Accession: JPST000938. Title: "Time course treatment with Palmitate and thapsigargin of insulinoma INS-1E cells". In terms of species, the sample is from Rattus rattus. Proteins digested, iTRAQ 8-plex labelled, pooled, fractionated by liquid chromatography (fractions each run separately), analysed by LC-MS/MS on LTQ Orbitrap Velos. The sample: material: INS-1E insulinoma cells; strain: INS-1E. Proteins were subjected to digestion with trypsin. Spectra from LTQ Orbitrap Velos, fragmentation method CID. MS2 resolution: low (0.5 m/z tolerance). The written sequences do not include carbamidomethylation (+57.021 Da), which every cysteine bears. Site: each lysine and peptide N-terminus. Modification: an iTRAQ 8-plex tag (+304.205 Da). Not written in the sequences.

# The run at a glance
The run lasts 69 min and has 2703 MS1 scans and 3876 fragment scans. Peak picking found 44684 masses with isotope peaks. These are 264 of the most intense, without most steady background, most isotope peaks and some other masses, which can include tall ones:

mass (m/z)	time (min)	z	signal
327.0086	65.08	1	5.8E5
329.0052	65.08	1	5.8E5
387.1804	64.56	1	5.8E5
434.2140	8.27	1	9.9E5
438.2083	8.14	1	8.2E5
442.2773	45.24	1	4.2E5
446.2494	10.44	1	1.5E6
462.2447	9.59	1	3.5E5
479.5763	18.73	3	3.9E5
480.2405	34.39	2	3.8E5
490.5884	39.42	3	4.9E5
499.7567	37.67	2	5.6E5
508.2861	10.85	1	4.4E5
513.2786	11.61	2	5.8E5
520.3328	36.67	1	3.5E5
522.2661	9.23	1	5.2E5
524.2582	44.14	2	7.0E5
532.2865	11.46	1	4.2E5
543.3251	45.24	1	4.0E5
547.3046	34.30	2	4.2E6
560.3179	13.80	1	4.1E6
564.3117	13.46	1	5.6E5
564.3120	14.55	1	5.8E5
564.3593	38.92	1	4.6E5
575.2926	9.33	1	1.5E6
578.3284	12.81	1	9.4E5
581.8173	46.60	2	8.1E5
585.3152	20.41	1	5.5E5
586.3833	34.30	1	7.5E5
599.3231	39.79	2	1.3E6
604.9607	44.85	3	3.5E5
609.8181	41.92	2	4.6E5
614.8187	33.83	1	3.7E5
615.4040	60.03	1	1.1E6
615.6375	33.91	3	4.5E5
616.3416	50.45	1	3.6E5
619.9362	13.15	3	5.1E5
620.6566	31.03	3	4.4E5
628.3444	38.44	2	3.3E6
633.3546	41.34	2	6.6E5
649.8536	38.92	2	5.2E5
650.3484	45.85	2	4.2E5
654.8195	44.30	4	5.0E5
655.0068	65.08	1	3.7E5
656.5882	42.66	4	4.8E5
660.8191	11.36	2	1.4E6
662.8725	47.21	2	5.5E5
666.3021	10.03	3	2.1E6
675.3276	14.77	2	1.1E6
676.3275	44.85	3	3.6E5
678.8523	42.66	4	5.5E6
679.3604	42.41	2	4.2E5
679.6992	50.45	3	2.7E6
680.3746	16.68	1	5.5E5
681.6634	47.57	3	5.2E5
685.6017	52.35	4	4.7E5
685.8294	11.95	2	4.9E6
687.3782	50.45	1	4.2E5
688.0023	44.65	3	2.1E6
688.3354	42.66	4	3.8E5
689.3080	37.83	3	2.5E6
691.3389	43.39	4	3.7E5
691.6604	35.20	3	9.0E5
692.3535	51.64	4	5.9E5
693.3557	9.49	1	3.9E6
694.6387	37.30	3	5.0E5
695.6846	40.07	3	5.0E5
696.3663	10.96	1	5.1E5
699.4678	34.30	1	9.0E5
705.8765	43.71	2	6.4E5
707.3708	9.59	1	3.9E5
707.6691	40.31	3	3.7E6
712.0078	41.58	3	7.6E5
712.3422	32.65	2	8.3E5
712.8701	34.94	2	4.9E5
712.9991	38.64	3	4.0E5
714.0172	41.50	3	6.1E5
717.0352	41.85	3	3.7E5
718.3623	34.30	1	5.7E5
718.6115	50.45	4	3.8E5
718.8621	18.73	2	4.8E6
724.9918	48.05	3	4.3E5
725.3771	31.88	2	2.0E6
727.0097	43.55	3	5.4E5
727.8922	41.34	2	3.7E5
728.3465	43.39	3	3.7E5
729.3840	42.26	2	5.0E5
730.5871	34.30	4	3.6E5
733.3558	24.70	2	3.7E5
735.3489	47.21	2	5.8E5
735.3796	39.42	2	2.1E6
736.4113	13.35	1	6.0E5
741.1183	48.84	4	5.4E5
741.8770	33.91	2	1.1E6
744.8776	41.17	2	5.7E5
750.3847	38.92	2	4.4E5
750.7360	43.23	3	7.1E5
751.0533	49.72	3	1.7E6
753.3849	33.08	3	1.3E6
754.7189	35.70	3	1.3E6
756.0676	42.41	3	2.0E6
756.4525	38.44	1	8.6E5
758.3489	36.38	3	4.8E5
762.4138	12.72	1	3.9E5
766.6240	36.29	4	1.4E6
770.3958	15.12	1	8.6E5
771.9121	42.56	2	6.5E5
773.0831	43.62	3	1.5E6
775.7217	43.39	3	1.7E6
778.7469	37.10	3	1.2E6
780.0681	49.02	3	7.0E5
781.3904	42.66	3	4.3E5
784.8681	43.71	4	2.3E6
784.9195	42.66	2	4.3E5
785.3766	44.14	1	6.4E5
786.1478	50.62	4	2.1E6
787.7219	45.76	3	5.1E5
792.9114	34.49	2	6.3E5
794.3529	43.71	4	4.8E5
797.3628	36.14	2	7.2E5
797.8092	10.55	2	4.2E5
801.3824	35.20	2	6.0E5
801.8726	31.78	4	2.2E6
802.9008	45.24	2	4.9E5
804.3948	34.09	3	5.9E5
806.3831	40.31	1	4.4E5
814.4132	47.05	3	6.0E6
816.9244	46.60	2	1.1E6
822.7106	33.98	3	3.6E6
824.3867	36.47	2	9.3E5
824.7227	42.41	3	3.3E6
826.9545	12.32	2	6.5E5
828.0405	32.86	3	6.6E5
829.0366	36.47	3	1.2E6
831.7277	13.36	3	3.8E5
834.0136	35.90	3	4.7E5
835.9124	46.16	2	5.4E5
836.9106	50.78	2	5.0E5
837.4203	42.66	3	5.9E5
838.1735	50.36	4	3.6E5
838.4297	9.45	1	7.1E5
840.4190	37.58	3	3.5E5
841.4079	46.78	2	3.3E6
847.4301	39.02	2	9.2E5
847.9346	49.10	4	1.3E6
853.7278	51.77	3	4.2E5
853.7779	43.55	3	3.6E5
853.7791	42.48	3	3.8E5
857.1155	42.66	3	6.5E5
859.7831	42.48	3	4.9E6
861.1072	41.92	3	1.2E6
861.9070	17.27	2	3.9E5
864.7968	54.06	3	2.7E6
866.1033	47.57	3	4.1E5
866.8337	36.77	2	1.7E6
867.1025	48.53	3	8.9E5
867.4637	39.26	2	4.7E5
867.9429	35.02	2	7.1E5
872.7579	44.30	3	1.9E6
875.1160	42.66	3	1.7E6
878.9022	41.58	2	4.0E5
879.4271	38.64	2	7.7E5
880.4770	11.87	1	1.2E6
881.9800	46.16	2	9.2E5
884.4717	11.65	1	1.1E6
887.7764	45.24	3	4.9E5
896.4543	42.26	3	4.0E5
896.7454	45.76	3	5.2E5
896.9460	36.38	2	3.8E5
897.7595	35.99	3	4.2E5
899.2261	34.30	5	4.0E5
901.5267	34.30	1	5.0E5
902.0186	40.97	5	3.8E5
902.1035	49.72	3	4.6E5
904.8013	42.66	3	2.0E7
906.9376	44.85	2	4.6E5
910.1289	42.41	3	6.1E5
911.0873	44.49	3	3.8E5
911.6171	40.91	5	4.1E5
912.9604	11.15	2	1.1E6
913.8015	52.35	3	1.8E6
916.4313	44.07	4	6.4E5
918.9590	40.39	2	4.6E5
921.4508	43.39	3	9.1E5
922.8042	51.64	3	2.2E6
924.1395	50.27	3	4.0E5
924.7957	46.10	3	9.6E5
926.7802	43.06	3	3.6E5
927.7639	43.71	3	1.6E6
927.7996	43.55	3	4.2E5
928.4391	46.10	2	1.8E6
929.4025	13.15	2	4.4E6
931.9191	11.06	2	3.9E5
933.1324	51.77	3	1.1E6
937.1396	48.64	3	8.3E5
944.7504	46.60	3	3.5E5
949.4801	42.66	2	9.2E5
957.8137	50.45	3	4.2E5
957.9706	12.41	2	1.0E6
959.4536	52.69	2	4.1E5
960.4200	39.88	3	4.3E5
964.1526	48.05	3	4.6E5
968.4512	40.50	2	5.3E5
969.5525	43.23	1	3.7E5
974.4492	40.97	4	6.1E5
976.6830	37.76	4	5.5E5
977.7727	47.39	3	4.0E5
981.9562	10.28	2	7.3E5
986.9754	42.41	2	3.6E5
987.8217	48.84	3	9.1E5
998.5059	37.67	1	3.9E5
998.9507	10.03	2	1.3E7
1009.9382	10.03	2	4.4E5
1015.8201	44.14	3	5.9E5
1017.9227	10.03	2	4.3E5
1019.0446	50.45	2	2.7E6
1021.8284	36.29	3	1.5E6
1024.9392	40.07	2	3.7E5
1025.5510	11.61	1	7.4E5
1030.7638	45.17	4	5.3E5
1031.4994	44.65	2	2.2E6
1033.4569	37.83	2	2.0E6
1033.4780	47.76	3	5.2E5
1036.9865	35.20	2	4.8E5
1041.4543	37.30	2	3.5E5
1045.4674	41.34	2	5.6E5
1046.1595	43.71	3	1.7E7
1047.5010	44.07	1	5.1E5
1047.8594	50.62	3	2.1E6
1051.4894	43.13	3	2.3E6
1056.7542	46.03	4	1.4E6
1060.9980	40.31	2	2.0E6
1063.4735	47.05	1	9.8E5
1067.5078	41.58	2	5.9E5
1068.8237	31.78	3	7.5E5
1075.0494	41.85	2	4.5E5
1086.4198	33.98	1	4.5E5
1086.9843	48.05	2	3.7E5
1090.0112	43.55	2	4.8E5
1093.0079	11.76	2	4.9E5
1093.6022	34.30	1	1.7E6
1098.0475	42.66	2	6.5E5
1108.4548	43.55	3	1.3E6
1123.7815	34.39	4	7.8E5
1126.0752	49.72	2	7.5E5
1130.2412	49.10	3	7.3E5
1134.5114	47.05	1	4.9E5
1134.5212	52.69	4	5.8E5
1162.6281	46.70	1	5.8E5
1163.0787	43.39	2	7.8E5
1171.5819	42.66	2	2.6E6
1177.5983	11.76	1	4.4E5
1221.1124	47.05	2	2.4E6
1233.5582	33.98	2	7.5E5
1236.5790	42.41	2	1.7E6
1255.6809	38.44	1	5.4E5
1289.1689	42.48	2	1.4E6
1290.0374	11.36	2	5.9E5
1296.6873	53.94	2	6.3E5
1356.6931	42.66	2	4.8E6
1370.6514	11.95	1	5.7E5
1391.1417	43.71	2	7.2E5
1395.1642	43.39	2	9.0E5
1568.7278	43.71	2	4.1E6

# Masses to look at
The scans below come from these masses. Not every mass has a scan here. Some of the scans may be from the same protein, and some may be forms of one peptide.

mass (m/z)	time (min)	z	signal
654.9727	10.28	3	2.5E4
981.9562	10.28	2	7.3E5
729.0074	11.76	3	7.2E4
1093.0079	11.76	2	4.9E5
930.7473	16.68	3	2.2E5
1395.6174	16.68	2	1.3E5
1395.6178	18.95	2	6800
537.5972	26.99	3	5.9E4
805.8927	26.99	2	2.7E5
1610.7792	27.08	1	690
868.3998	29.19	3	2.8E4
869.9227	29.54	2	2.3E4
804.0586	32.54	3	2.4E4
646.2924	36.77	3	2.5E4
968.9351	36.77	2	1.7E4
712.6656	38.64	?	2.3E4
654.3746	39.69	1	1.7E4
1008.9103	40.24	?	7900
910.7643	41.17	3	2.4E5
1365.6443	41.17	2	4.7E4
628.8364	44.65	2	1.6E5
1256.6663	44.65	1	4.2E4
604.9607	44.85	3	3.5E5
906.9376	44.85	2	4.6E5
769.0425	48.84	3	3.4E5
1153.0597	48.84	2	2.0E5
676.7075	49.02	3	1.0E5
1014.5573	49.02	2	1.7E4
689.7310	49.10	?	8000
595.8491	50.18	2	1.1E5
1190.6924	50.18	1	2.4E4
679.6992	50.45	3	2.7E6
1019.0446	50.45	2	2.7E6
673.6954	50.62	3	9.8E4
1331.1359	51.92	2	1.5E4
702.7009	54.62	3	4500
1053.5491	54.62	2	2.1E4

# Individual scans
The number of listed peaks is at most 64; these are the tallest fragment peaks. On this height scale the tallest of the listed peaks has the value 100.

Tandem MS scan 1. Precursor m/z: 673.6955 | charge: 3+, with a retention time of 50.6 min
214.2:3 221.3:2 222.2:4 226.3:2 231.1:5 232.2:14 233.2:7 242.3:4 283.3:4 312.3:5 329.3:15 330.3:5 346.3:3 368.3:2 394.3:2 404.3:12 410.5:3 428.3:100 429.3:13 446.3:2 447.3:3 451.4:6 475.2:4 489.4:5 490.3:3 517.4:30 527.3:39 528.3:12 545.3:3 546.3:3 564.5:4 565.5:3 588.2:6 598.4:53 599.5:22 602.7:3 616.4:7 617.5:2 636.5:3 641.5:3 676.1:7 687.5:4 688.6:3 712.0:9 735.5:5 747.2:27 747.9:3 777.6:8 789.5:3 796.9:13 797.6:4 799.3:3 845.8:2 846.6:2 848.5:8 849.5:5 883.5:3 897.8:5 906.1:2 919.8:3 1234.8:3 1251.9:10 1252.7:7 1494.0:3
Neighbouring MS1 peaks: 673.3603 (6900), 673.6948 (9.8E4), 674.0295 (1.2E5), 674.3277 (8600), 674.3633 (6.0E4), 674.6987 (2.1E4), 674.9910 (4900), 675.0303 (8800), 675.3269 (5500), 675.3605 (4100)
Annotated peaks: none made
Peptide candidates: no peptide assigned

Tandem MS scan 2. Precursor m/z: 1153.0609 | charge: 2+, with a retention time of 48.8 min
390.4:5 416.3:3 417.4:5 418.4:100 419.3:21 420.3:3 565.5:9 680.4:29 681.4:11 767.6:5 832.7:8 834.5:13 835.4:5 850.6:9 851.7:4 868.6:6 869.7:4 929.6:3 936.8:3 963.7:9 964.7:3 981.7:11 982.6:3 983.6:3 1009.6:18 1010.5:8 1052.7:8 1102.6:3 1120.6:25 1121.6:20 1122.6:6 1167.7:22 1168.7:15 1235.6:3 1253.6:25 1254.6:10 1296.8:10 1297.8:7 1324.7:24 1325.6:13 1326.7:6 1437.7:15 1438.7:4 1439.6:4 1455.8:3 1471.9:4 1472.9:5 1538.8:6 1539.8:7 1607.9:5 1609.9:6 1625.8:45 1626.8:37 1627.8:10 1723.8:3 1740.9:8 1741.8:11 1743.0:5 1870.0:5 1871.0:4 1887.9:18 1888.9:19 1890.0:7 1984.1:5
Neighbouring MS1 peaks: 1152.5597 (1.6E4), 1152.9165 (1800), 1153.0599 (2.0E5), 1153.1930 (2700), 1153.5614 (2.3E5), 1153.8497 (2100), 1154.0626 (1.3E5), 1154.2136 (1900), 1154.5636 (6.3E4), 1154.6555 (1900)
Annotated peaks: none made
Peptide candidates: unknown

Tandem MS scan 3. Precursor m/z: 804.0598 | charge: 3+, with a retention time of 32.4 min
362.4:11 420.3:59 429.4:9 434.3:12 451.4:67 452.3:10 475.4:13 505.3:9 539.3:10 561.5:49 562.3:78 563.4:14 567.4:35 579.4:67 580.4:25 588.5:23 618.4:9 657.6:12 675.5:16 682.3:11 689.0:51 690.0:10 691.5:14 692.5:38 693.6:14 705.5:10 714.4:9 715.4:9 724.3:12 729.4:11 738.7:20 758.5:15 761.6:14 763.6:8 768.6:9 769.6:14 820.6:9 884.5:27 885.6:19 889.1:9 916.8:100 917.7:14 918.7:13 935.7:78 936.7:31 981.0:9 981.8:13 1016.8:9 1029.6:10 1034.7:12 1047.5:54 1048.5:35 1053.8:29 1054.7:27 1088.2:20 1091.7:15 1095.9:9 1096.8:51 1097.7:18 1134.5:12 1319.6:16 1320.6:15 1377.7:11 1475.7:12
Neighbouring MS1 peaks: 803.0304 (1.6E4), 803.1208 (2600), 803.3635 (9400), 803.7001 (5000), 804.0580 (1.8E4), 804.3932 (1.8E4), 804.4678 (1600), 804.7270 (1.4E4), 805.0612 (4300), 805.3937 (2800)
Annotated peaks: b1 at 420.3, y1 at 451.4, y1 isotope at 452.3, a2 at 539.3, b2 at 567.4, y2 at 579.4, y2 isotope at 580.4, y3-NH3 at 675.5, b3 at 682.3, b10++ at 689.0, y3 at 692.5, y3 isotope at 693.6, b11-H2O++ at 729.4, b11++ at 738.7, y4 at 820.6, b5 at 884.5, b5 isotope at 885.6, b14++ at 916.8, y5 at 935.7, y5 isotope at 936.7, b6-H2O at 1029.6, y6 at 1034.7, b6 at 1047.5, b6 isotope at 1048.5, y7 at 1091.7, b7 at 1134.5, b9 at 1319.6, b9 isotope at 1320.6, b11 at 1475.7
Peptide candidates: {"DM[Oxidation]DSDYSGQGVDQLQK": 0.99}
Protein: Thymidylate synthase (Tyms, P45352, Rattus norvegicus)

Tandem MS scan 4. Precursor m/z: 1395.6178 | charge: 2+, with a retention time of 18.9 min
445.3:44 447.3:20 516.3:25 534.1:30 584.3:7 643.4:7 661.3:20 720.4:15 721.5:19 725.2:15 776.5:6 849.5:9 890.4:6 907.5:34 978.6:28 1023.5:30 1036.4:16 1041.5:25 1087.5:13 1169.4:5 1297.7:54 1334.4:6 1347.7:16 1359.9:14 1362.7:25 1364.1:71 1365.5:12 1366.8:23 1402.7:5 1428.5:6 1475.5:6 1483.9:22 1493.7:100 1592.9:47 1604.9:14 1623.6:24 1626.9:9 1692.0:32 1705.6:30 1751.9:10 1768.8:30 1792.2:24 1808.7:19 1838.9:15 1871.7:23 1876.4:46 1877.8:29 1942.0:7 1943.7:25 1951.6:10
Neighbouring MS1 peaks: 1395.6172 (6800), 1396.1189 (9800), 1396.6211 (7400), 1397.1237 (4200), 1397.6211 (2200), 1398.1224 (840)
Annotated peaks: b2-H2O at 445.3, y4 at 447.3, y5-H2O at 516.3, y5 at 534.1, y7 at 720.4, b4 at 725.2, y8 at 849.5, y9 at 978.6, b7-NH3 at 1023.5, b9 at 1297.7, y14-NH3 at 1347.7, y15-H2O at 1475.5, b11 at 1483.9, y15 at 1493.7, y16-H2O at 1604.9, b16 at 1942.0
Peptide candidates: {"GTM[Oxidation]DDISQEEGGSQGEESVSGSQR": 0.90}
Protein: Structural maintenance of chromosomes protein 1A (Smc1a, Q9Z1M9, Rattus norvegicus)

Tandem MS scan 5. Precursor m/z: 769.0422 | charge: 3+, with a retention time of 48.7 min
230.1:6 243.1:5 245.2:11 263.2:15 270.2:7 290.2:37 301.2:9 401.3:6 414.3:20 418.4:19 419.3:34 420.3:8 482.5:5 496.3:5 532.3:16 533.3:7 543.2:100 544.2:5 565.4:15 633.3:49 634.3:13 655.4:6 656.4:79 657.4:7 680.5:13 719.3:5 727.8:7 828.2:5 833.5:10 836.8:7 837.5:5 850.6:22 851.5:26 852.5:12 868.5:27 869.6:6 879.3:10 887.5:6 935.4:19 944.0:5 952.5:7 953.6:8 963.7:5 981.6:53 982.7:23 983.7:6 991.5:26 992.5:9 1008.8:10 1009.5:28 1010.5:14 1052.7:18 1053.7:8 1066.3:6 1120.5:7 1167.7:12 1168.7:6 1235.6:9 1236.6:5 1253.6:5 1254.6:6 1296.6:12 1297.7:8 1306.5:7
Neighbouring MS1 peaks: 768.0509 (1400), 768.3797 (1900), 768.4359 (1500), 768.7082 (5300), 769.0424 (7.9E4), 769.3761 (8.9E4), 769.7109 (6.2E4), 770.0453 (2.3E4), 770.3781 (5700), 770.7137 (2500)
Annotated peaks: y2 at 290.2, y3-H2O at 401.3, b1 at 418.4, y3 at 419.3, y3 isotope at 420.3, y8-H2O++ at 496.3, y4 at 532.3, y4 isotope at 533.3, b2 at 565.4, y5 at 633.3, y5 isotope at 634.3, b3 at 680.5, b11++ at 727.8, y6-H2O at 833.5, b5-H2O at 850.6, y6 at 851.5, y6 isotope at 852.5, b5 at 868.5, b5 isotope at 869.6, b13++ at 887.5, b14++ at 944.0, y7 at 952.5, a6 at 953.6, b6-H2O at 963.7, b6 at 981.6, b6 isotope at 982.7, y8-H2O at 991.5, y8-H2O isotope at 992.5, b15++ at 1008.8, y8 at 1009.5, y8 isotope at 1010.5, b7 at 1052.7, b7 isotope at 1053.7, y9-H2O at 1120.5, b8 at 1167.7, b8 isotope at 1168.7, y10-H2O at 1235.6, y10 at 1253.6, b9 at 1296.6, b9 isotope at 1297.7
Peptide candidates: {"LFDSTIADEGTW[Dioxidation]TLEDR": 0.90}
Protein: NudC domain-containing protein 2 (Nudcd2, Q5M823, Rattus norvegicus)

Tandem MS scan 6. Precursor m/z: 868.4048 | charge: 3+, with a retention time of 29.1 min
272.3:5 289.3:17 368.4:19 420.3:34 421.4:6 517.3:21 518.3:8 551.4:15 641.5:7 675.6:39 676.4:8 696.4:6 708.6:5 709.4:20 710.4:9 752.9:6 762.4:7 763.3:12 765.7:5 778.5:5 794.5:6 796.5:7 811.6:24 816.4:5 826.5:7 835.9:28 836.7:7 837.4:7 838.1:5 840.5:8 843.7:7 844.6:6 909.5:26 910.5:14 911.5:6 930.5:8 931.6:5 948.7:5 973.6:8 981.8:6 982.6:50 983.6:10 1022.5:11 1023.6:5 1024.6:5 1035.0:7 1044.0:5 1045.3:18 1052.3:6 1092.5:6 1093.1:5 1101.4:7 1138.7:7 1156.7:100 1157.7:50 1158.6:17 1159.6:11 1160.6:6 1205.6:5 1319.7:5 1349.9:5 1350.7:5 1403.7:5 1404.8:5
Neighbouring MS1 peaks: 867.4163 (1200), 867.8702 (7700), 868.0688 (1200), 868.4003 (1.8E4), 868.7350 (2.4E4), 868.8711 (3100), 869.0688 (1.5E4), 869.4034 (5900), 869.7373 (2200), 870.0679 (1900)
Annotated peaks: y4 or b1 at 420.3, y5 at 517.3, y5 isotope at 518.3, b11-H3PO4++ at 675.6, b4 at 709.4, b4 isotope at 710.4, y15-H3PO4++ at 762.4, b5-H2O at 778.5, b5 at 796.5, y15++ at 811.6, b13++ at 816.4, y8-NH3 at 826.5, precursor-H3PO4+++ at 835.9, y8 at 843.7, b7 at 982.6, b7 isotope at 983.6, b8-NH3 at 1022.5, b8-NH3 isotope at 1023.6, b17-H2O++ at 1035.0, y11-H2O at 1138.7, y11 at 1156.7, y11 isotope at 1157.7, y12-H2O at 1319.7
Peptide candidates: {"DSSDSADGRAT[Phospho]PSENLVPSSAR": 0.70}
Protein: Cleavage and polyadenylation specificity factor subunit 7 (Cpsf7, Q5XI29, Rattus norvegicus), if the peptide is right

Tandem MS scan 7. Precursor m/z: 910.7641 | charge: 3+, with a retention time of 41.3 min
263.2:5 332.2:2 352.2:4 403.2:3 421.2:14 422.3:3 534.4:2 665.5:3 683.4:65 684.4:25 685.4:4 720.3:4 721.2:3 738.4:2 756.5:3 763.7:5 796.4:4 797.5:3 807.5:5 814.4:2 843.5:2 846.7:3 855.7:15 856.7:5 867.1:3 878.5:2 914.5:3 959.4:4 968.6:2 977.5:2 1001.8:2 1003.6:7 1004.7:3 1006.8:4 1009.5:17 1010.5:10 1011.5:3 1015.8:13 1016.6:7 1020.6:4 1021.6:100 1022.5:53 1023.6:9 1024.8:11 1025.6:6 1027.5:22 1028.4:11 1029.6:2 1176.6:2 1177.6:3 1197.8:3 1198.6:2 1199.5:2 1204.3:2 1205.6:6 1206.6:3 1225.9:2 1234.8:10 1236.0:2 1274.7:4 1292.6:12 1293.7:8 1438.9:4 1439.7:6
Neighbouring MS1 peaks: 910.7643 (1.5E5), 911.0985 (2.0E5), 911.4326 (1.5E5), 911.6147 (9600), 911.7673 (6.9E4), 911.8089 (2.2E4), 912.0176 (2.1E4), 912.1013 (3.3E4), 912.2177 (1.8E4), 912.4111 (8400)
Annotated peaks: y2 at 263.2, y6 at 683.4, y6 isotope at 684.4, y15++ at 763.7, y7 at 796.4, b5 at 807.5, y17++ at 855.7, b7-H2O at 1003.6, b7-H2O isotope at 1004.7, b18-H2O++ at 1015.8, b7 at 1021.6, b7 isotope at 1022.5, b18++ at 1024.8, a9 at 1177.6, b9 at 1205.6, b9 isotope at 1206.6, b22++ at 1234.8, b10 at 1292.6, b10 isotope at 1293.7
Peptide candidates: {"ENGSDTLPSSPGSGDQTLPDHAPF": 0.90}
Protein: Tumor protein D54 (Tpd52l2, Q6PCT3, Rattus norvegicus)

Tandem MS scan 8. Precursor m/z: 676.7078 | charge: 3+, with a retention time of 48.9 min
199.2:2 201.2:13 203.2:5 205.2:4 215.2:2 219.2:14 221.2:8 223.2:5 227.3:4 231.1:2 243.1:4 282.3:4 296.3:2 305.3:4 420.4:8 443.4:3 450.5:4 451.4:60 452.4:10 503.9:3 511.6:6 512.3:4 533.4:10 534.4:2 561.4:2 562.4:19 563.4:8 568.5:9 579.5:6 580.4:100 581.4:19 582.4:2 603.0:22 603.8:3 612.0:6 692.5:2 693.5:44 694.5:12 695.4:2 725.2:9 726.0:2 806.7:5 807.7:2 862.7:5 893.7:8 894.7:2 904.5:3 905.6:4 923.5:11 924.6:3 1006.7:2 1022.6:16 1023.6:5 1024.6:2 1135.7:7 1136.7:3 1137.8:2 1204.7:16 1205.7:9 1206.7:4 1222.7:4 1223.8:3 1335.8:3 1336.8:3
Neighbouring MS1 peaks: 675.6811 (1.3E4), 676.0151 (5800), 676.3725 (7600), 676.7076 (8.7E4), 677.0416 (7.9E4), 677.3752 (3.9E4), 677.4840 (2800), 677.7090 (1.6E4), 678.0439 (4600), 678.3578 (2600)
Annotated peaks: b1 at 420.4, y1 at 451.4, y1 isotope at 452.4, y6++ at 503.9, b2 at 533.4, b2 isotope at 534.4, y2-H2O at 562.4, b7++ at 568.5, y2 at 580.4, y2 isotope at 581.4, b8-H2O++ at 603.0, b8++ at 612.0, y3 at 693.5, y3 isotope at 694.5, b10++ at 725.2, y4 at 806.7, y4 isotope at 807.7, y5 at 893.7, y5 isotope at 894.7, b5 at 923.5, b5 isotope at 924.6, y6 at 1006.7, b6 at 1022.6, b6 isotope at 1023.6, b7 at 1135.7, b7 isotope at 1136.7, b8-H2O at 1204.7, b8-H2O isotope at 1205.7, b8 at 1222.7, b8 isotope at 1223.8
Peptide candidates: {"DICN[Deamidated]DVLSLLEK": 0.90}
Protein: 14-3-3 protein zeta/delta (Ywhaz, P63102, Rattus norvegicus)

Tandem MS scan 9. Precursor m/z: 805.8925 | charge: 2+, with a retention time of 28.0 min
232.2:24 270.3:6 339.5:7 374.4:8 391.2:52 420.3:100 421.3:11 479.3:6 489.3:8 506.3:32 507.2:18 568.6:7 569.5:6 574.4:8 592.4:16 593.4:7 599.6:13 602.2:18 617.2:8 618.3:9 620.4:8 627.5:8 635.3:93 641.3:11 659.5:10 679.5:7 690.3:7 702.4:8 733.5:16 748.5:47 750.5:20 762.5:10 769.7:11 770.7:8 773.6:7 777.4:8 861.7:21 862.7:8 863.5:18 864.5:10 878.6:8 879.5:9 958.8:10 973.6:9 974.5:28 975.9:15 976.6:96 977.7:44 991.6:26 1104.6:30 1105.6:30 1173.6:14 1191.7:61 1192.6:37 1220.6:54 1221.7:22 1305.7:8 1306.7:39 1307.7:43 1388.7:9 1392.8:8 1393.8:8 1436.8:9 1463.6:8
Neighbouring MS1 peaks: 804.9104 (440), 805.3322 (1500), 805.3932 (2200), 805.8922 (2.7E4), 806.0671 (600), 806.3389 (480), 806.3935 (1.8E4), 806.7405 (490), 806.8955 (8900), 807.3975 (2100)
Annotated peaks: y3 at 391.2, b1 at 420.3, b1 isotope at 421.3, a2 at 479.3, b2-H2O or y4-NH3 at 489.3, y4 at 506.3, a3 at 592.4, y5-H2O at 617.2, y5-NH3 at 618.3, b3 at 620.4, y5 at 635.3, b4 at 748.5, y6 at 750.5, b5 at 861.7, b5 isotope at 862.7, y7 at 863.5, y7 isotope at 864.5, y8-H2O at 973.6, y8-NH3 at 974.5, b6 at 976.6, b6 isotope at 977.7, y8 at 991.6, y9 at 1104.6, y10-H2O at 1173.6, y10 at 1191.7, y10 isotope at 1192.6, b8 at 1220.6, b8 isotope at 1221.7, b9 at 1307.7, b10 at 1436.8
Peptide candidates: {"DSIQLDEDSER": 0.99}
Protein: Cullin-associated NEDD8-dissociated protein 2 (Cand2, Q9R0L4, Rattus norvegicus)

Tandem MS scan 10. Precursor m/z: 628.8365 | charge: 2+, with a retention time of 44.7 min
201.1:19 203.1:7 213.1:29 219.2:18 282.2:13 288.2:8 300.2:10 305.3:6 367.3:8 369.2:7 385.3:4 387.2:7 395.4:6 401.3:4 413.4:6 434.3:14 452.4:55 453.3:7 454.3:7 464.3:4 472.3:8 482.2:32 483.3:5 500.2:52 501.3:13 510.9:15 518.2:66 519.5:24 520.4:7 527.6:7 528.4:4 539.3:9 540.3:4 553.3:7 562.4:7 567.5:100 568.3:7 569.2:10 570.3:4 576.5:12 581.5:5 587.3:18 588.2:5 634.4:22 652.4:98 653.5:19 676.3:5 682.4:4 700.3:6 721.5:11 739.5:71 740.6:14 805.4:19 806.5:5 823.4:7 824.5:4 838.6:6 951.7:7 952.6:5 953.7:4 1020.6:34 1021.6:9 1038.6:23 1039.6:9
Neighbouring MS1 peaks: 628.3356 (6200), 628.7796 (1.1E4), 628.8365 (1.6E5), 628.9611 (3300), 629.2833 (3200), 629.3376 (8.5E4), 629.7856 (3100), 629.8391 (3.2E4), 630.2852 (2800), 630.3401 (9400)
Annotated peaks: y2-H2O at 201.1, y2 at 219.2, y3-H2O at 288.2, b1 at 452.4, b1 isotope at 453.3, y5 at 518.2, b2 at 539.3, b2 isotope at 540.3, y6-H2O at 587.3, y6-H2O isotope at 588.2, b3-H2O at 634.4, b3 at 652.4, b3 isotope at 653.5, y7-H2O at 700.3, b4-H2O at 721.5, b4 at 739.5, b4 isotope at 740.6, y8 at 805.4, y8 isotope at 806.5, b6 at 951.7, b6 isotope at 952.6, b7-H2O at 1020.6, b7-H2O isotope at 1021.6, b7 at 1038.6, b7 isotope at 1039.6
Peptide candidates: {"FSISPDSLS": 0.99}
Protein: ATP-sensitive inward rectifier potassium channel 11 (Kcnj11, P70673, Rattus norvegicus)

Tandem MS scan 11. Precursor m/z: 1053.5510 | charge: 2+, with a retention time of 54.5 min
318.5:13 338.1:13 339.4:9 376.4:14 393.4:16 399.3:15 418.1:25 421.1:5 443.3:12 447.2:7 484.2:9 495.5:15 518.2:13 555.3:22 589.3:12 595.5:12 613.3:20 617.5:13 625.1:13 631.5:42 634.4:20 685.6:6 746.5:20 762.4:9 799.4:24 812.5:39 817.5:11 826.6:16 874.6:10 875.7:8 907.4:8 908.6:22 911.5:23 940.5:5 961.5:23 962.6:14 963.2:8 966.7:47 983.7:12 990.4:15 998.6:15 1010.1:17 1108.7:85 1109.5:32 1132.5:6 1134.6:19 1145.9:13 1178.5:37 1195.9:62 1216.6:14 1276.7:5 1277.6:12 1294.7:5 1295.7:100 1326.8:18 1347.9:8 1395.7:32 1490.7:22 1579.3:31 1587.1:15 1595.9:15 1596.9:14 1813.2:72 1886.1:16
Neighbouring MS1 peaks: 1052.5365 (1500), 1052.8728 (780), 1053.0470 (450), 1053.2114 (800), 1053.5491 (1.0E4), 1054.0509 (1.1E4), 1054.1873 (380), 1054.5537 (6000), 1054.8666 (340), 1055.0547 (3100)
Annotated peaks: y8-H2O++ at 447.2, b3 at 634.4, b4 at 762.4, y7 at 812.5, y8 at 911.5, b6 at 961.5, b6 isotope at 962.6, y9 at 998.6, b7 at 1108.7, b7 isotope at 1109.5, b8-NH3 at 1178.5, y11 at 1216.6, b9-H2O at 1276.7, b9 at 1294.7, b10 at 1395.7, b12 at 1595.9, b12 isotope at 1596.9
Peptide candidates: {"SELQQAFSVTSLTDLY": 0.99}
Protein: Beta-mannosidase (Manba, Q4FZV0, Rattus norvegicus)

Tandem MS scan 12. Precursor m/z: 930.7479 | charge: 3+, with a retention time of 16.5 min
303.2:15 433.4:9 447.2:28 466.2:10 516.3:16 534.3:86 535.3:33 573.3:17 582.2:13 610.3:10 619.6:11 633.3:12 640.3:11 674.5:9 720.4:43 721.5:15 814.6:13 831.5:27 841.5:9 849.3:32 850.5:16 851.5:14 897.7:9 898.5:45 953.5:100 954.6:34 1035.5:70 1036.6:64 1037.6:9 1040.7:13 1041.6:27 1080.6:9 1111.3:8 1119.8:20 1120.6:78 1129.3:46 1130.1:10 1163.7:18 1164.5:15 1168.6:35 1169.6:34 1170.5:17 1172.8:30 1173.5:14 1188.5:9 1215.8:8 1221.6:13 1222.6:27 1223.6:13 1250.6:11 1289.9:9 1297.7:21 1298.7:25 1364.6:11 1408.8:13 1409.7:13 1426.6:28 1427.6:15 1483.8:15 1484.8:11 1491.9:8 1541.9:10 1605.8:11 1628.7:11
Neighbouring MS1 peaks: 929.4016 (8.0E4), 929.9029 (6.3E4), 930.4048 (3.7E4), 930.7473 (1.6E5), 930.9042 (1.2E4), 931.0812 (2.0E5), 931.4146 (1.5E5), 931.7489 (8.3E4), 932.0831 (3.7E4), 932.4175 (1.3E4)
Same neutral mass as scan 4, in a different charge state, but 2 min earlier. Recurring here: scan 4's b9, y4, y5, y7 and y8.
Annotated peaks: y2 at 303.2, y4 at 447.2, y5-H2O at 516.3, y5 at 534.3, y5 isotope at 535.3, b3 at 610.3, y6 at 633.3, y7 at 720.4, y7 isotope at 721.5, b13++ at 814.6, y8-H2O at 831.5, y8 at 849.3, y8 isotope at 850.5, b6 at 953.5, b6 isotope at 954.6, y10 at 1035.5, b7 at 1040.7, b19++ at 1129.3, y11 or b20-H2O++ at 1163.7, b8 at 1168.6, b20++ at 1172.8, y12 at 1250.6, b9 at 1297.7, y14 at 1364.6, b10-NH3 at 1409.7, b10 at 1426.6, b10 isotope at 1427.6
Peptide candidates: {"GTM[Oxidation]DDISQEEGGSQGEESVSGSQR": 0.99}
Protein: Structural maintenance of chromosomes protein 1A (Smc1a, Q9Z1M9, Rattus norvegicus)

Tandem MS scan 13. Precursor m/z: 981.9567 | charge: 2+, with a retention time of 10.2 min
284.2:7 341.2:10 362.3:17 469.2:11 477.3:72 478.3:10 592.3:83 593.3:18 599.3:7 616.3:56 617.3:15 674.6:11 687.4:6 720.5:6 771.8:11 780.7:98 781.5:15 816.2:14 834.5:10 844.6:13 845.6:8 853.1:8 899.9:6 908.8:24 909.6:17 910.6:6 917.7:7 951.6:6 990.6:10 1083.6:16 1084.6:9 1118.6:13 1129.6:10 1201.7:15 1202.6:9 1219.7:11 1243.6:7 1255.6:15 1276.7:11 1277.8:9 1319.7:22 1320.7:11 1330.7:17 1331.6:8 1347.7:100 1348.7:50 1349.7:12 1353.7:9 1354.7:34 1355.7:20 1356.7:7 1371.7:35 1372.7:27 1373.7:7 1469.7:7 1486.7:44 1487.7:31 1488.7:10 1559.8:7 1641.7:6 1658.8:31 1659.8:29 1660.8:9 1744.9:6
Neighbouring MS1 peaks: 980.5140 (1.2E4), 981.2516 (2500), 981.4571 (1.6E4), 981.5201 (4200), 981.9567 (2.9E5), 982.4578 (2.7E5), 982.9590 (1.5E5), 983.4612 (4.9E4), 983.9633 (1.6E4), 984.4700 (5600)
Annotated peaks: b1 at 362.3, b2 at 477.3, b2 isotope at 478.3, b3 at 592.3, b3 isotope at 593.3, y6-NH3 at 599.3, y6 at 616.3, y6 isotope at 617.3, b10++ at 674.6, y7 at 687.4, b4 at 720.5, b12++ at 780.7, b13++ at 816.2, b5 at 834.5, b14++ at 844.6, b15++ at 908.8, b6 at 990.6, b7 at 1118.6, y11 at 1129.6, b8-H2O at 1201.7, b8 at 1219.7, y12 at 1243.6, b9 at 1276.7, b9 isotope at 1277.8, a10 at 1319.7, b10-NH3 at 1330.7, b10-NH3 isotope at 1331.6, b10 at 1347.7, b10 isotope at 1348.7, y13-H2O at 1353.7, y13-NH3 at 1354.7, y13-NH3 isotope at 1355.7, y13 at 1371.7, y13 isotope at 1372.7, y14-NH3 at 1469.7, y14 at 1486.7, y14 isotope at 1487.7, b12 at 1559.8
Peptide candidates: {"GDDQNRQTGAPDAGQE": 0.99}
Protein: T-complex protein 1 subunit gamma (Cct3, Q6P502, Rattus norvegicus)

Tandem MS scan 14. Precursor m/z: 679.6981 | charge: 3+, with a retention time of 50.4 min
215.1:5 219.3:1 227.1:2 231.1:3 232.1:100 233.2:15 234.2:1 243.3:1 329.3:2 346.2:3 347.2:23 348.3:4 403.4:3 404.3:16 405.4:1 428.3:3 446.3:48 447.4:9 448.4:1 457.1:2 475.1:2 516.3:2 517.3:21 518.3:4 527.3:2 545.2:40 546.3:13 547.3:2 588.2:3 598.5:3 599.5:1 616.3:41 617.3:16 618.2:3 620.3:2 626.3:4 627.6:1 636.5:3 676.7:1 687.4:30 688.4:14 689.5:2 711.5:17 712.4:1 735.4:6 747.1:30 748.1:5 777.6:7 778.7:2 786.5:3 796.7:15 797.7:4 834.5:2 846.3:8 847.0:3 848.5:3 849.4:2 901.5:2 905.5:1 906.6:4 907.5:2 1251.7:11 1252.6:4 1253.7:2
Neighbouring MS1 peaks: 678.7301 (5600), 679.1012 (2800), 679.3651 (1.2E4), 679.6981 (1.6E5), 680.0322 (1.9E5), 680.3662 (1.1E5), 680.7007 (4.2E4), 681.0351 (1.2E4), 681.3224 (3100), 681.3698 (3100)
Annotated peaks: y2 at 232.1, y3-H2O at 329.3, y3 at 347.2, b1 at 404.3, b1 isotope at 405.4, y4-H2O at 428.3, y4 at 446.3, y4 isotope at 447.4, b2 at 517.3, b2 isotope at 518.3, y5-H2O at 527.3, y5 at 545.2, y5 isotope at 546.3, y6 at 616.3, y6 isotope at 617.3, b8++ at 626.3, a3 at 636.5, y7 at 687.4, y7 isotope at 688.4, b10++ at 711.5, b11++ at 747.1, b4 at 777.6, b4 isotope at 778.7, y8 at 786.5, b12++ at 796.7, b13++ at 846.3, y9 at 901.5, b5 at 906.6, b5 isotope at 907.5, b8 at 1251.7, b8 isotope at 1252.6
Peptide candidates: {"VIFLEDDDVAAVVDGR": 0.99}
Protein: Glutamine--fructose-6-phosphate aminotransferase [isomerizing] 1 (Gfpt1, P82808, Rattus norvegicus)

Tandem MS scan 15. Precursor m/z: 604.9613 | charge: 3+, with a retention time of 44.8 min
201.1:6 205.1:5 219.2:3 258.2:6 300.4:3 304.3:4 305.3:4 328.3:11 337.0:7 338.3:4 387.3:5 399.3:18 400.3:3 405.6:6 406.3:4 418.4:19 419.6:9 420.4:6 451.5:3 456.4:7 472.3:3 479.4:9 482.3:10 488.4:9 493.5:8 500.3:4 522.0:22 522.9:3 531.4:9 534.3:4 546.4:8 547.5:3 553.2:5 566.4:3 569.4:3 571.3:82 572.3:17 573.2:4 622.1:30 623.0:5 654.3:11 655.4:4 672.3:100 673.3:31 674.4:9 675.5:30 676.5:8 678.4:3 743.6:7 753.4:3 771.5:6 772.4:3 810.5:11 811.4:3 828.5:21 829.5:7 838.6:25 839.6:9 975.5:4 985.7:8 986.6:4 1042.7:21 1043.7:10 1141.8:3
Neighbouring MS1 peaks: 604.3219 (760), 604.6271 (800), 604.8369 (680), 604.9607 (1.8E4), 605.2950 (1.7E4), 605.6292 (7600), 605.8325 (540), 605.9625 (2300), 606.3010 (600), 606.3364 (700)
Annotated peaks: y3 at 328.3, y7++ at 337.0, y4 at 399.3, y4 isotope at 400.3, b1 at 418.4, y5 at 456.4, y10-H2O++ at 479.4, y10++ at 488.4, b6++ at 522.0, b2 at 546.4, b2 isotope at 547.5, y6-H2O at 553.2, y6 at 571.3, y6 isotope at 572.3, b8++ at 622.1, y7-H2O at 654.3, y7-H2O isotope at 655.4, y7 at 672.3, y7 isotope at 673.3, b3 at 675.5, b3 isotope at 676.5, b11++ at 743.6, y8-H2O at 753.4, y8 at 771.5, y8 isotope at 772.4, y9-H2O at 810.5, y9-H2O isotope at 811.4, y9 at 828.5, b4 at 838.6, b4 isotope at 839.6, y10 at 975.5, b5 at 985.7, b5 isotope at 986.6, b6 at 1042.7, b6 isotope at 1043.7, b7 at 1141.8
Peptide candidates: {"LQEYFGVTDGAGDH": 0.99}
Protein: Inosine triphosphate pyrophosphatase (Itpa, D3ZW55, Rattus norvegicus)

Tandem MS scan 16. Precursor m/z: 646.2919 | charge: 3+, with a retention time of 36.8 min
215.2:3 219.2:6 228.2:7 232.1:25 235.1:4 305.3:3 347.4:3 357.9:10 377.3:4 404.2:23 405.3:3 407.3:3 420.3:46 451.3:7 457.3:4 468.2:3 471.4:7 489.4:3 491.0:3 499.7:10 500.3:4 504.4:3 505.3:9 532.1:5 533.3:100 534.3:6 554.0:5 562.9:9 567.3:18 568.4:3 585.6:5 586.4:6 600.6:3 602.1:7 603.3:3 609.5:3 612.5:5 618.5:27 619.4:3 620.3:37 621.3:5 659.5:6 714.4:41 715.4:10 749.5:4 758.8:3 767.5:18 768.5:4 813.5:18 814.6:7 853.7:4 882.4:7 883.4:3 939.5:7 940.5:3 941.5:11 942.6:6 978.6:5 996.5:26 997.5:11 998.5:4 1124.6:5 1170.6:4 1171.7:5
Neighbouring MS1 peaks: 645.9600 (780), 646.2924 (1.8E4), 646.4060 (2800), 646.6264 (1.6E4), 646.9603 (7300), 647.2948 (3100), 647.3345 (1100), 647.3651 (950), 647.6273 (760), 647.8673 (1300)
Annotated peaks: y2-NH3 at 215.2, y2 at 232.1, b3++ at 357.9, y4 at 404.2, y4 isotope at 405.3, b1 at 420.3, y5 at 533.3, y5 isotope at 534.3, y11++ at 562.9, b2 at 567.3, b2 isotope at 568.4, y12++ at 612.5, y6 at 620.3, y6 isotope at 621.3, b9++ at 659.5, b3 at 714.4, b3 isotope at 715.4, b11++ or y7 at 767.5, b4 at 813.5, b4 isotope at 814.6, y8 at 882.4, y8 isotope at 883.4, y9 at 939.5, y9 isotope at 940.5, b5 at 941.5, b5 isotope at 942.6, y10 at 996.5, y10 isotope at 997.5, y11 at 1124.6, b8 at 1170.6
Peptide candidates: {"DFM[Oxidation]VQGGDFSEGN[Deamidated]GR": 0.99}
Protein: Peptidyl-prolyl cis-trans isomerase G (Ppig, O55035, Rattus norvegicus)

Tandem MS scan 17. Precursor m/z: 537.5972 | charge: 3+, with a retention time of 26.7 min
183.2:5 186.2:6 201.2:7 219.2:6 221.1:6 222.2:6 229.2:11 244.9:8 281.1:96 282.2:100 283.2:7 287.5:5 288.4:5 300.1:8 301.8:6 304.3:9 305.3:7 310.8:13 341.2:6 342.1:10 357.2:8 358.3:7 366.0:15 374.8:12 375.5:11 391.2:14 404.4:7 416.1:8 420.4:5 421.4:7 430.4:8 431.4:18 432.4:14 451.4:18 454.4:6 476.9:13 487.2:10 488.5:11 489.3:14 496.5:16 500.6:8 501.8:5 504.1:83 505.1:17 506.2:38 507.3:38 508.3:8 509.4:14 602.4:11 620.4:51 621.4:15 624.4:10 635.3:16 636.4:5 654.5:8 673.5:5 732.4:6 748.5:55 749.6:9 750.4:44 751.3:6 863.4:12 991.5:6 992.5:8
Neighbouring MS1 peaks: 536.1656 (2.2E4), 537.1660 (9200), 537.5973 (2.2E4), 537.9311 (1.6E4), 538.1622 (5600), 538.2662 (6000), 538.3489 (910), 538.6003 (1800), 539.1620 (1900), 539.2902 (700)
The same neutral mass as scan 9, at another charge. The peaks in common include that scan's b3, b4, y3, y4, y5, y6, y7 and y8.
Annotated peaks: y2 at 304.3, b3++ at 310.8, b4++ at 374.8, y3 at 391.2, b5++ at 431.4, y8-H2O++ at 487.2, y8++ at 496.5, y4 at 506.2, b3-H2O at 602.4, b3 at 620.4, b3 isotope at 621.4, y5 at 635.3, y5 isotope at 636.4, b9++ at 654.5, b4 at 748.5, b4 isotope at 749.6, y6 at 750.4, y6 isotope at 751.3, y7 at 863.4, y8 at 991.5
Peptide candidates: {"DSIQLDEDSER": 0.99}
Protein: Cullin-associated NEDD8-dissociated protein 2 (Cand2, Q9R0L4, Rattus norvegicus)

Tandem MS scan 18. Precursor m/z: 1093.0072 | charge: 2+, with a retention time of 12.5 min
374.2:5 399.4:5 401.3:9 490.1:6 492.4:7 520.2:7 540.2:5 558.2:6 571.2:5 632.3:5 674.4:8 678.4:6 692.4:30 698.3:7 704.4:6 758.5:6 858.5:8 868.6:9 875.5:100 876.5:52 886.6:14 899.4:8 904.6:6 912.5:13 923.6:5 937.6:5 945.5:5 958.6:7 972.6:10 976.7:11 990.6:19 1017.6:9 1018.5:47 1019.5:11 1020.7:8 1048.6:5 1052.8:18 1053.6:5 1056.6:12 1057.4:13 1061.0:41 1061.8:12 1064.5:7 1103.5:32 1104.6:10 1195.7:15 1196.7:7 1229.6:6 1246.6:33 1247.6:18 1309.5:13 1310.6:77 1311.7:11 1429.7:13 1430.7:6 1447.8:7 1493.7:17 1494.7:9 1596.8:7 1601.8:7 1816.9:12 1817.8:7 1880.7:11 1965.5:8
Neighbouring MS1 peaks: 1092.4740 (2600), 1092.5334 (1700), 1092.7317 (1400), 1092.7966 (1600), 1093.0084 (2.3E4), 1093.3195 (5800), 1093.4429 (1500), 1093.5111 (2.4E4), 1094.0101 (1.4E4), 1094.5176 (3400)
Annotated peaks: a2 at 492.4, b2 at 520.2, b4-H2O at 674.4, b4 at 692.4, y6 at 704.4, y8-NH3 at 858.5, y8 at 875.5, y8 isotope at 876.5, y9-H2O at 972.6, y9 at 990.6, b7-H2O at 1064.5, y10 at 1103.5, y10 isotope at 1104.6, b8 at 1195.7, b8 isotope at 1196.7, b9 at 1310.6, b9 isotope at 1311.7, y13 at 1493.7, y13 isotope at 1494.7
Peptide candidates: {"SQGDM[Oxidation]QDLN[Deamidated]GNNQSVTR": 0.90}
Protein: Signal transducer and activator of transcription 3 (Stat3, P52631, Rattus norvegicus)

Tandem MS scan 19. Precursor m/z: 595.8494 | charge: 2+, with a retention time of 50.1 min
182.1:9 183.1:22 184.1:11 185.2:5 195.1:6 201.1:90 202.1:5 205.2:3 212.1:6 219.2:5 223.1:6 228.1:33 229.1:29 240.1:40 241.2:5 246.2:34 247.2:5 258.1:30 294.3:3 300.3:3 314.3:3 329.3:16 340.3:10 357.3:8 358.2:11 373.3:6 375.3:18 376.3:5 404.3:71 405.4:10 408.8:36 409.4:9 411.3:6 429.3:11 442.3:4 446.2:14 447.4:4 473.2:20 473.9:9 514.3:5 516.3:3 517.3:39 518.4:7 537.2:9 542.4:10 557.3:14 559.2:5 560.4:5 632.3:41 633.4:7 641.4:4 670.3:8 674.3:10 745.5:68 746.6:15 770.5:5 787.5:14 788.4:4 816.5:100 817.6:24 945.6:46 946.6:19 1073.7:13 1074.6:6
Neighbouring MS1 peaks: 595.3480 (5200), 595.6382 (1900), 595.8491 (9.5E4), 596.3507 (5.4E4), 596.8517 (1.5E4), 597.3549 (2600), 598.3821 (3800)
Annotated peaks: y2-H2O at 228.1, y2 at 246.2, y3-H2O at 357.3, y3-NH3 at 358.2, y3 at 375.3, b1 at 404.3, b1 isotope at 405.4, y4-NH3 at 429.3, y4 at 446.2, y4 isotope at 447.4, b2 at 517.3, b2 isotope at 518.4, y5-NH3 at 542.4, y5 at 559.2, b3 at 632.3, b3 isotope at 633.4, y6 at 674.3, b4 at 745.5, b4 isotope at 746.6, y7-NH3 at 770.5, y7 at 787.5, y7 isotope at 788.4, b5 at 816.5, b5 isotope at 817.6, b6 at 945.6, b6 isotope at 946.6, b7 at 1073.7, b7 isotope at 1074.6
Peptide candidates: {"VLDLAEQV": 0.99}
Protein: Splicing factor 45 (Rbm17, Q6AY02, Rattus norvegicus)

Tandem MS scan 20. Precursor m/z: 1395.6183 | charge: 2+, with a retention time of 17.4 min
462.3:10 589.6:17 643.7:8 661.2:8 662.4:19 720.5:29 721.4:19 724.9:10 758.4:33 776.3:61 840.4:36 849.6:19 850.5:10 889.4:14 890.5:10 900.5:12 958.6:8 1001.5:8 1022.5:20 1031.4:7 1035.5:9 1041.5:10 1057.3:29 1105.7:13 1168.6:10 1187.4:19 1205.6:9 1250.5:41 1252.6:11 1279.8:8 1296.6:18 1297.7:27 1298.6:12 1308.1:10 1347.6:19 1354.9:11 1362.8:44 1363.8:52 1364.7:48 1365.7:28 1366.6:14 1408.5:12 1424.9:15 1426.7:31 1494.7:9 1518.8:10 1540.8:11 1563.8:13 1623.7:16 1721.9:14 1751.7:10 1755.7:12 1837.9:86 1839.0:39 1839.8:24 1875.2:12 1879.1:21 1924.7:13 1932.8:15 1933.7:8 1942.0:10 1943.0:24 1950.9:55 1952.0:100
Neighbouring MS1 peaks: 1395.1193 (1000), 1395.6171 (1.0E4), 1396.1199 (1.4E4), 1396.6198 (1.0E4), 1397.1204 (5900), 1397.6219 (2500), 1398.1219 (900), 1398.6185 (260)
Same neutral mass as scan 12, in a different charge state. Shared peaks include scan 12's b8, b9, b10, y7, y8, y10, y12 and y14.
Annotated peaks: y7 at 720.5, b5 at 840.4, y8 at 849.6, y8 isotope at 850.5, b7-H2O at 1022.5, y10 at 1035.5, b8 at 1168.6, y12 at 1250.5, b9 at 1297.7, b9 isotope at 1298.6, y14-NH3 at 1347.6, y14 at 1364.7, y14 isotope at 1365.7, b10 at 1426.7, b12 at 1540.8, b14 at 1755.7, y18 at 1837.9, y18 isotope at 1839.0, y19-H2O at 1932.8, y19-H2O isotope at 1933.7, b16 at 1942.0, y19 at 1950.9
Peptide candidates: {"GTM[Oxidation]DDISQEEGGSQGEESVSGSQR": 0.90}
Protein: Structural maintenance of chromosomes protein 1A (Smc1a, Q9Z1M9, Rattus norvegicus)

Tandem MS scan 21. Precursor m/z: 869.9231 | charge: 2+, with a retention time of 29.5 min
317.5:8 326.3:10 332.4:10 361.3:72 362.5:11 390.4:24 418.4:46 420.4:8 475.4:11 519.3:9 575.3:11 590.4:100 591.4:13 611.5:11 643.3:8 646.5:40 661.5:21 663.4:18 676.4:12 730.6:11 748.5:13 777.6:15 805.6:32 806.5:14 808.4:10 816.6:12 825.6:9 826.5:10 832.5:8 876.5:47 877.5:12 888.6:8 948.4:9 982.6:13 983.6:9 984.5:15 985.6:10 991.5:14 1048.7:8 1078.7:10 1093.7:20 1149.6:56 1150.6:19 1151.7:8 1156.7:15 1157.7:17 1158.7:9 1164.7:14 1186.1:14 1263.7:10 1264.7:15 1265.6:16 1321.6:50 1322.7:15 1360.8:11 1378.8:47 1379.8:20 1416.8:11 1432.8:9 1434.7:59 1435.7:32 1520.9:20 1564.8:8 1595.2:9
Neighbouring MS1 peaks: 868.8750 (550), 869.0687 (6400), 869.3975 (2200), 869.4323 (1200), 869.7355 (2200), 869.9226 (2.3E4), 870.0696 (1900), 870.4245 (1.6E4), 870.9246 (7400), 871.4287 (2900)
Annotated peaks: y3 at 361.3, y3 isotope at 362.5, a1 at 390.4, b1 at 418.4, b2 at 475.4, y5 at 575.3, b3 at 590.4, b3 isotope at 591.4, b4-H2O at 643.3, y6 at 646.5, b4 at 661.5, b5-H2O at 730.6, b5 at 748.5, y8 at 876.5, y8 isotope at 877.5, y9 at 991.5, y10 at 1078.7, b8 at 1093.7, y11 at 1149.6, y11 isotope at 1150.6, b9 at 1164.7, b10 at 1263.7, y12 at 1264.7, y13 at 1321.6, y13 isotope at 1322.7, b11-H2O at 1360.8, b11 at 1378.8, b11 isotope at 1379.8, b13 at 1564.8
Peptide candidates: {"LGDASDTEAVDGER": 0.99}
Protein: Centrosomal protein 170B (Cep170b, D4A1G8, Rattus norvegicus)

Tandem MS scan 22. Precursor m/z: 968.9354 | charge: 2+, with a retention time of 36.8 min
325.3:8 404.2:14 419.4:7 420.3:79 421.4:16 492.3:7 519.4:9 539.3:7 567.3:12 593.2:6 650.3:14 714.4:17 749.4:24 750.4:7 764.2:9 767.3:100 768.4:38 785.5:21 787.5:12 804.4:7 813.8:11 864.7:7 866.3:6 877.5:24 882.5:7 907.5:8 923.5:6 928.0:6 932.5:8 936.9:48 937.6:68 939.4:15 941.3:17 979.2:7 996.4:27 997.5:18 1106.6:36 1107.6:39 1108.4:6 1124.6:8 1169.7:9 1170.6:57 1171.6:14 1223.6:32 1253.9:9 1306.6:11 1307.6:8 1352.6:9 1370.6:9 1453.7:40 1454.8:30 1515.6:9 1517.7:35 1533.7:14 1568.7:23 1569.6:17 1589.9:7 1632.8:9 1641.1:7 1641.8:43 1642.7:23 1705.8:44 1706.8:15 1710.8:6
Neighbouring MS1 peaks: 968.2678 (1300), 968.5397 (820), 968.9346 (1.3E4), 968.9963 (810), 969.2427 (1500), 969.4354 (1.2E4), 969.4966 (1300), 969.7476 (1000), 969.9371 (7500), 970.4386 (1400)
The same neutral mass as scan 16, in a different charge state and at about the same time. The peaks in common include that scan's b2, b3, b8, y4, y8, y9, y10 and y11.
Annotated peaks: y4 at 404.2, b1 at 420.3, b1 isotope at 421.4, a2 at 539.3, b2 at 567.3, b3 at 714.4, y7-H2O at 749.4, y7 at 767.3, y7 isotope at 768.4, a4 at 785.5, y8 at 882.5, b5-H2O at 923.5, y9 at 939.4, y10 at 996.4, y10 isotope at 997.5, y11 at 1124.6, b8 at 1170.6, b8 isotope at 1171.6, y12 at 1223.6, y13-H2O at 1352.6, y13 at 1370.6, b11-H2O at 1515.6, y14 at 1517.7, b11 at 1533.7, b13 at 1705.8, b13 isotope at 1706.8
Peptide candidates: {"DFM[Oxidation]VQGGDFSEGN[Deamidated]GR": 0.98}
Protein: Peptidyl-prolyl cis-trans isomerase G (Ppig, O55035, Rattus norvegicus)

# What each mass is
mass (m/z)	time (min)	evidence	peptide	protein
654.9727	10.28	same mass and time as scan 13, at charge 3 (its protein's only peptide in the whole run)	GDDQNRQTGAPDAGQE	Cct3 (rests on one peptide)
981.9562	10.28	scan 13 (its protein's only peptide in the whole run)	GDDQNRQTGAPDAGQE	Cct3 (rests on one peptide)
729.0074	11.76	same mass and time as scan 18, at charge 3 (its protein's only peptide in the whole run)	SQGDM[Oxidation]QDLN[Deamidated]GNNQSVTR	Stat3 (rests on one peptide)
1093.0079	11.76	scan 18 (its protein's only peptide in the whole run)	SQGDM[Oxidation]QDLN[Deamidated]GNNQSVTR	Stat3 (rests on one peptide)
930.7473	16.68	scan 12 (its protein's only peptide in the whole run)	GTM[Oxidation]DDISQEEGGSQGEESVSGSQR	Smc1a (rests on one peptide)
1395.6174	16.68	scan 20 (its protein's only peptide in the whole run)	GTM[Oxidation]DDISQEEGGSQGEESVSGSQR	Smc1a (rests on one peptide)
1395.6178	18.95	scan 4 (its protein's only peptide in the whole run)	GTM[Oxidation]DDISQEEGGSQGEESVSGSQR	Smc1a (rests on one peptide)
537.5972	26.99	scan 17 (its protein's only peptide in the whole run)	DSIQLDEDSER	Cand2 (rests on one peptide)
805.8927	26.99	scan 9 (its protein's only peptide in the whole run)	DSIQLDEDSER	Cand2 (rests on one peptide)
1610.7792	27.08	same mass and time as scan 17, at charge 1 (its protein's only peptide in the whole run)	DSIQLDEDSER	Cand2 (rests on one peptide)
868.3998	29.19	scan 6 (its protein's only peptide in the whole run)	DSSDSADGRAT[Phospho]PSENLVPSSAR (uncertain)	Cpsf7, if the peptide is right (rests on one peptide)
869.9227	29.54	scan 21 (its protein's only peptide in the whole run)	LGDASDTEAVDGER	Cep170b (rests on one peptide)
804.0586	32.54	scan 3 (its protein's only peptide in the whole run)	DM[Oxidation]DSDYSGQGVDQLQK	Tyms (rests on one peptide)
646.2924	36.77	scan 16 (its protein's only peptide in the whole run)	DFM[Oxidation]VQGGDFSEGN[Deamidated]GR	Ppig (rests on one peptide)
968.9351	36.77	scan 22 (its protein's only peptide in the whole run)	DFM[Oxidation]VQGGDFSEGN[Deamidated]GR	Ppig (rests on one peptide)
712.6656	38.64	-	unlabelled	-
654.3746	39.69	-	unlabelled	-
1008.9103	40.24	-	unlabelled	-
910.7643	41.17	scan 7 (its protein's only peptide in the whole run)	ENGSDTLPSSPGSGDQTLPDHAPF	Tpd52l2 (rests on one peptide)
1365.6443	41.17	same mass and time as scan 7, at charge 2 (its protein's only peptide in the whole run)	ENGSDTLPSSPGSGDQTLPDHAPF	Tpd52l2 (rests on one peptide)
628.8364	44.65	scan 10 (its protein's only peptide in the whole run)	FSISPDSLS	Kcnj11 (rests on one peptide)
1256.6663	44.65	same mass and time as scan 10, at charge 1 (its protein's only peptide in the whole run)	FSISPDSLS	Kcnj11 (rests on one peptide)
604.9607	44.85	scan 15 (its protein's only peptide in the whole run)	LQEYFGVTDGAGDH	Itpa (rests on one peptide)
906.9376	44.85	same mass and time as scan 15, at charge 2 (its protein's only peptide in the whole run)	LQEYFGVTDGAGDH	Itpa (rests on one peptide)
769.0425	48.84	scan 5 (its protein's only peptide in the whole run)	LFDSTIADEGTW[Dioxidation]TLEDR	Nudcd2 (rests on one peptide)
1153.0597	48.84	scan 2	unlabelled	-
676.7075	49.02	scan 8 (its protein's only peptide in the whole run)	DICN[Deamidated]DVLSLLEK	Ywhaz (rests on one peptide)
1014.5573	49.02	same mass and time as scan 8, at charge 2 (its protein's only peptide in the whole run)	DICN[Deamidated]DVLSLLEK	Ywhaz (rests on one peptide)
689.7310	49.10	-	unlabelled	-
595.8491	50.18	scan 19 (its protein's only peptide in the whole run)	VLDLAEQV	Rbm17 (rests on one peptide)
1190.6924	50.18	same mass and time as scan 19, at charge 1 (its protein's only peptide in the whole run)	VLDLAEQV	Rbm17 (rests on one peptide)
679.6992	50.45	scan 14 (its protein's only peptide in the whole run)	VIFLEDDDVAAVVDGR	Gfpt1 (rests on one peptide)
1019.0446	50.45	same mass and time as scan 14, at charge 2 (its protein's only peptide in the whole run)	VIFLEDDDVAAVVDGR	Gfpt1 (rests on one peptide)
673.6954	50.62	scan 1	unlabelled	-
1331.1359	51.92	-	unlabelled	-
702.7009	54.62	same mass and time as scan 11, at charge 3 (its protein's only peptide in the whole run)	SELQQAFSVTSLTDLY	Manba (rests on one peptide)
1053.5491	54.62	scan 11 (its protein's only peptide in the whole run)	SELQQAFSVTSLTDLY	Manba (rests on one peptide)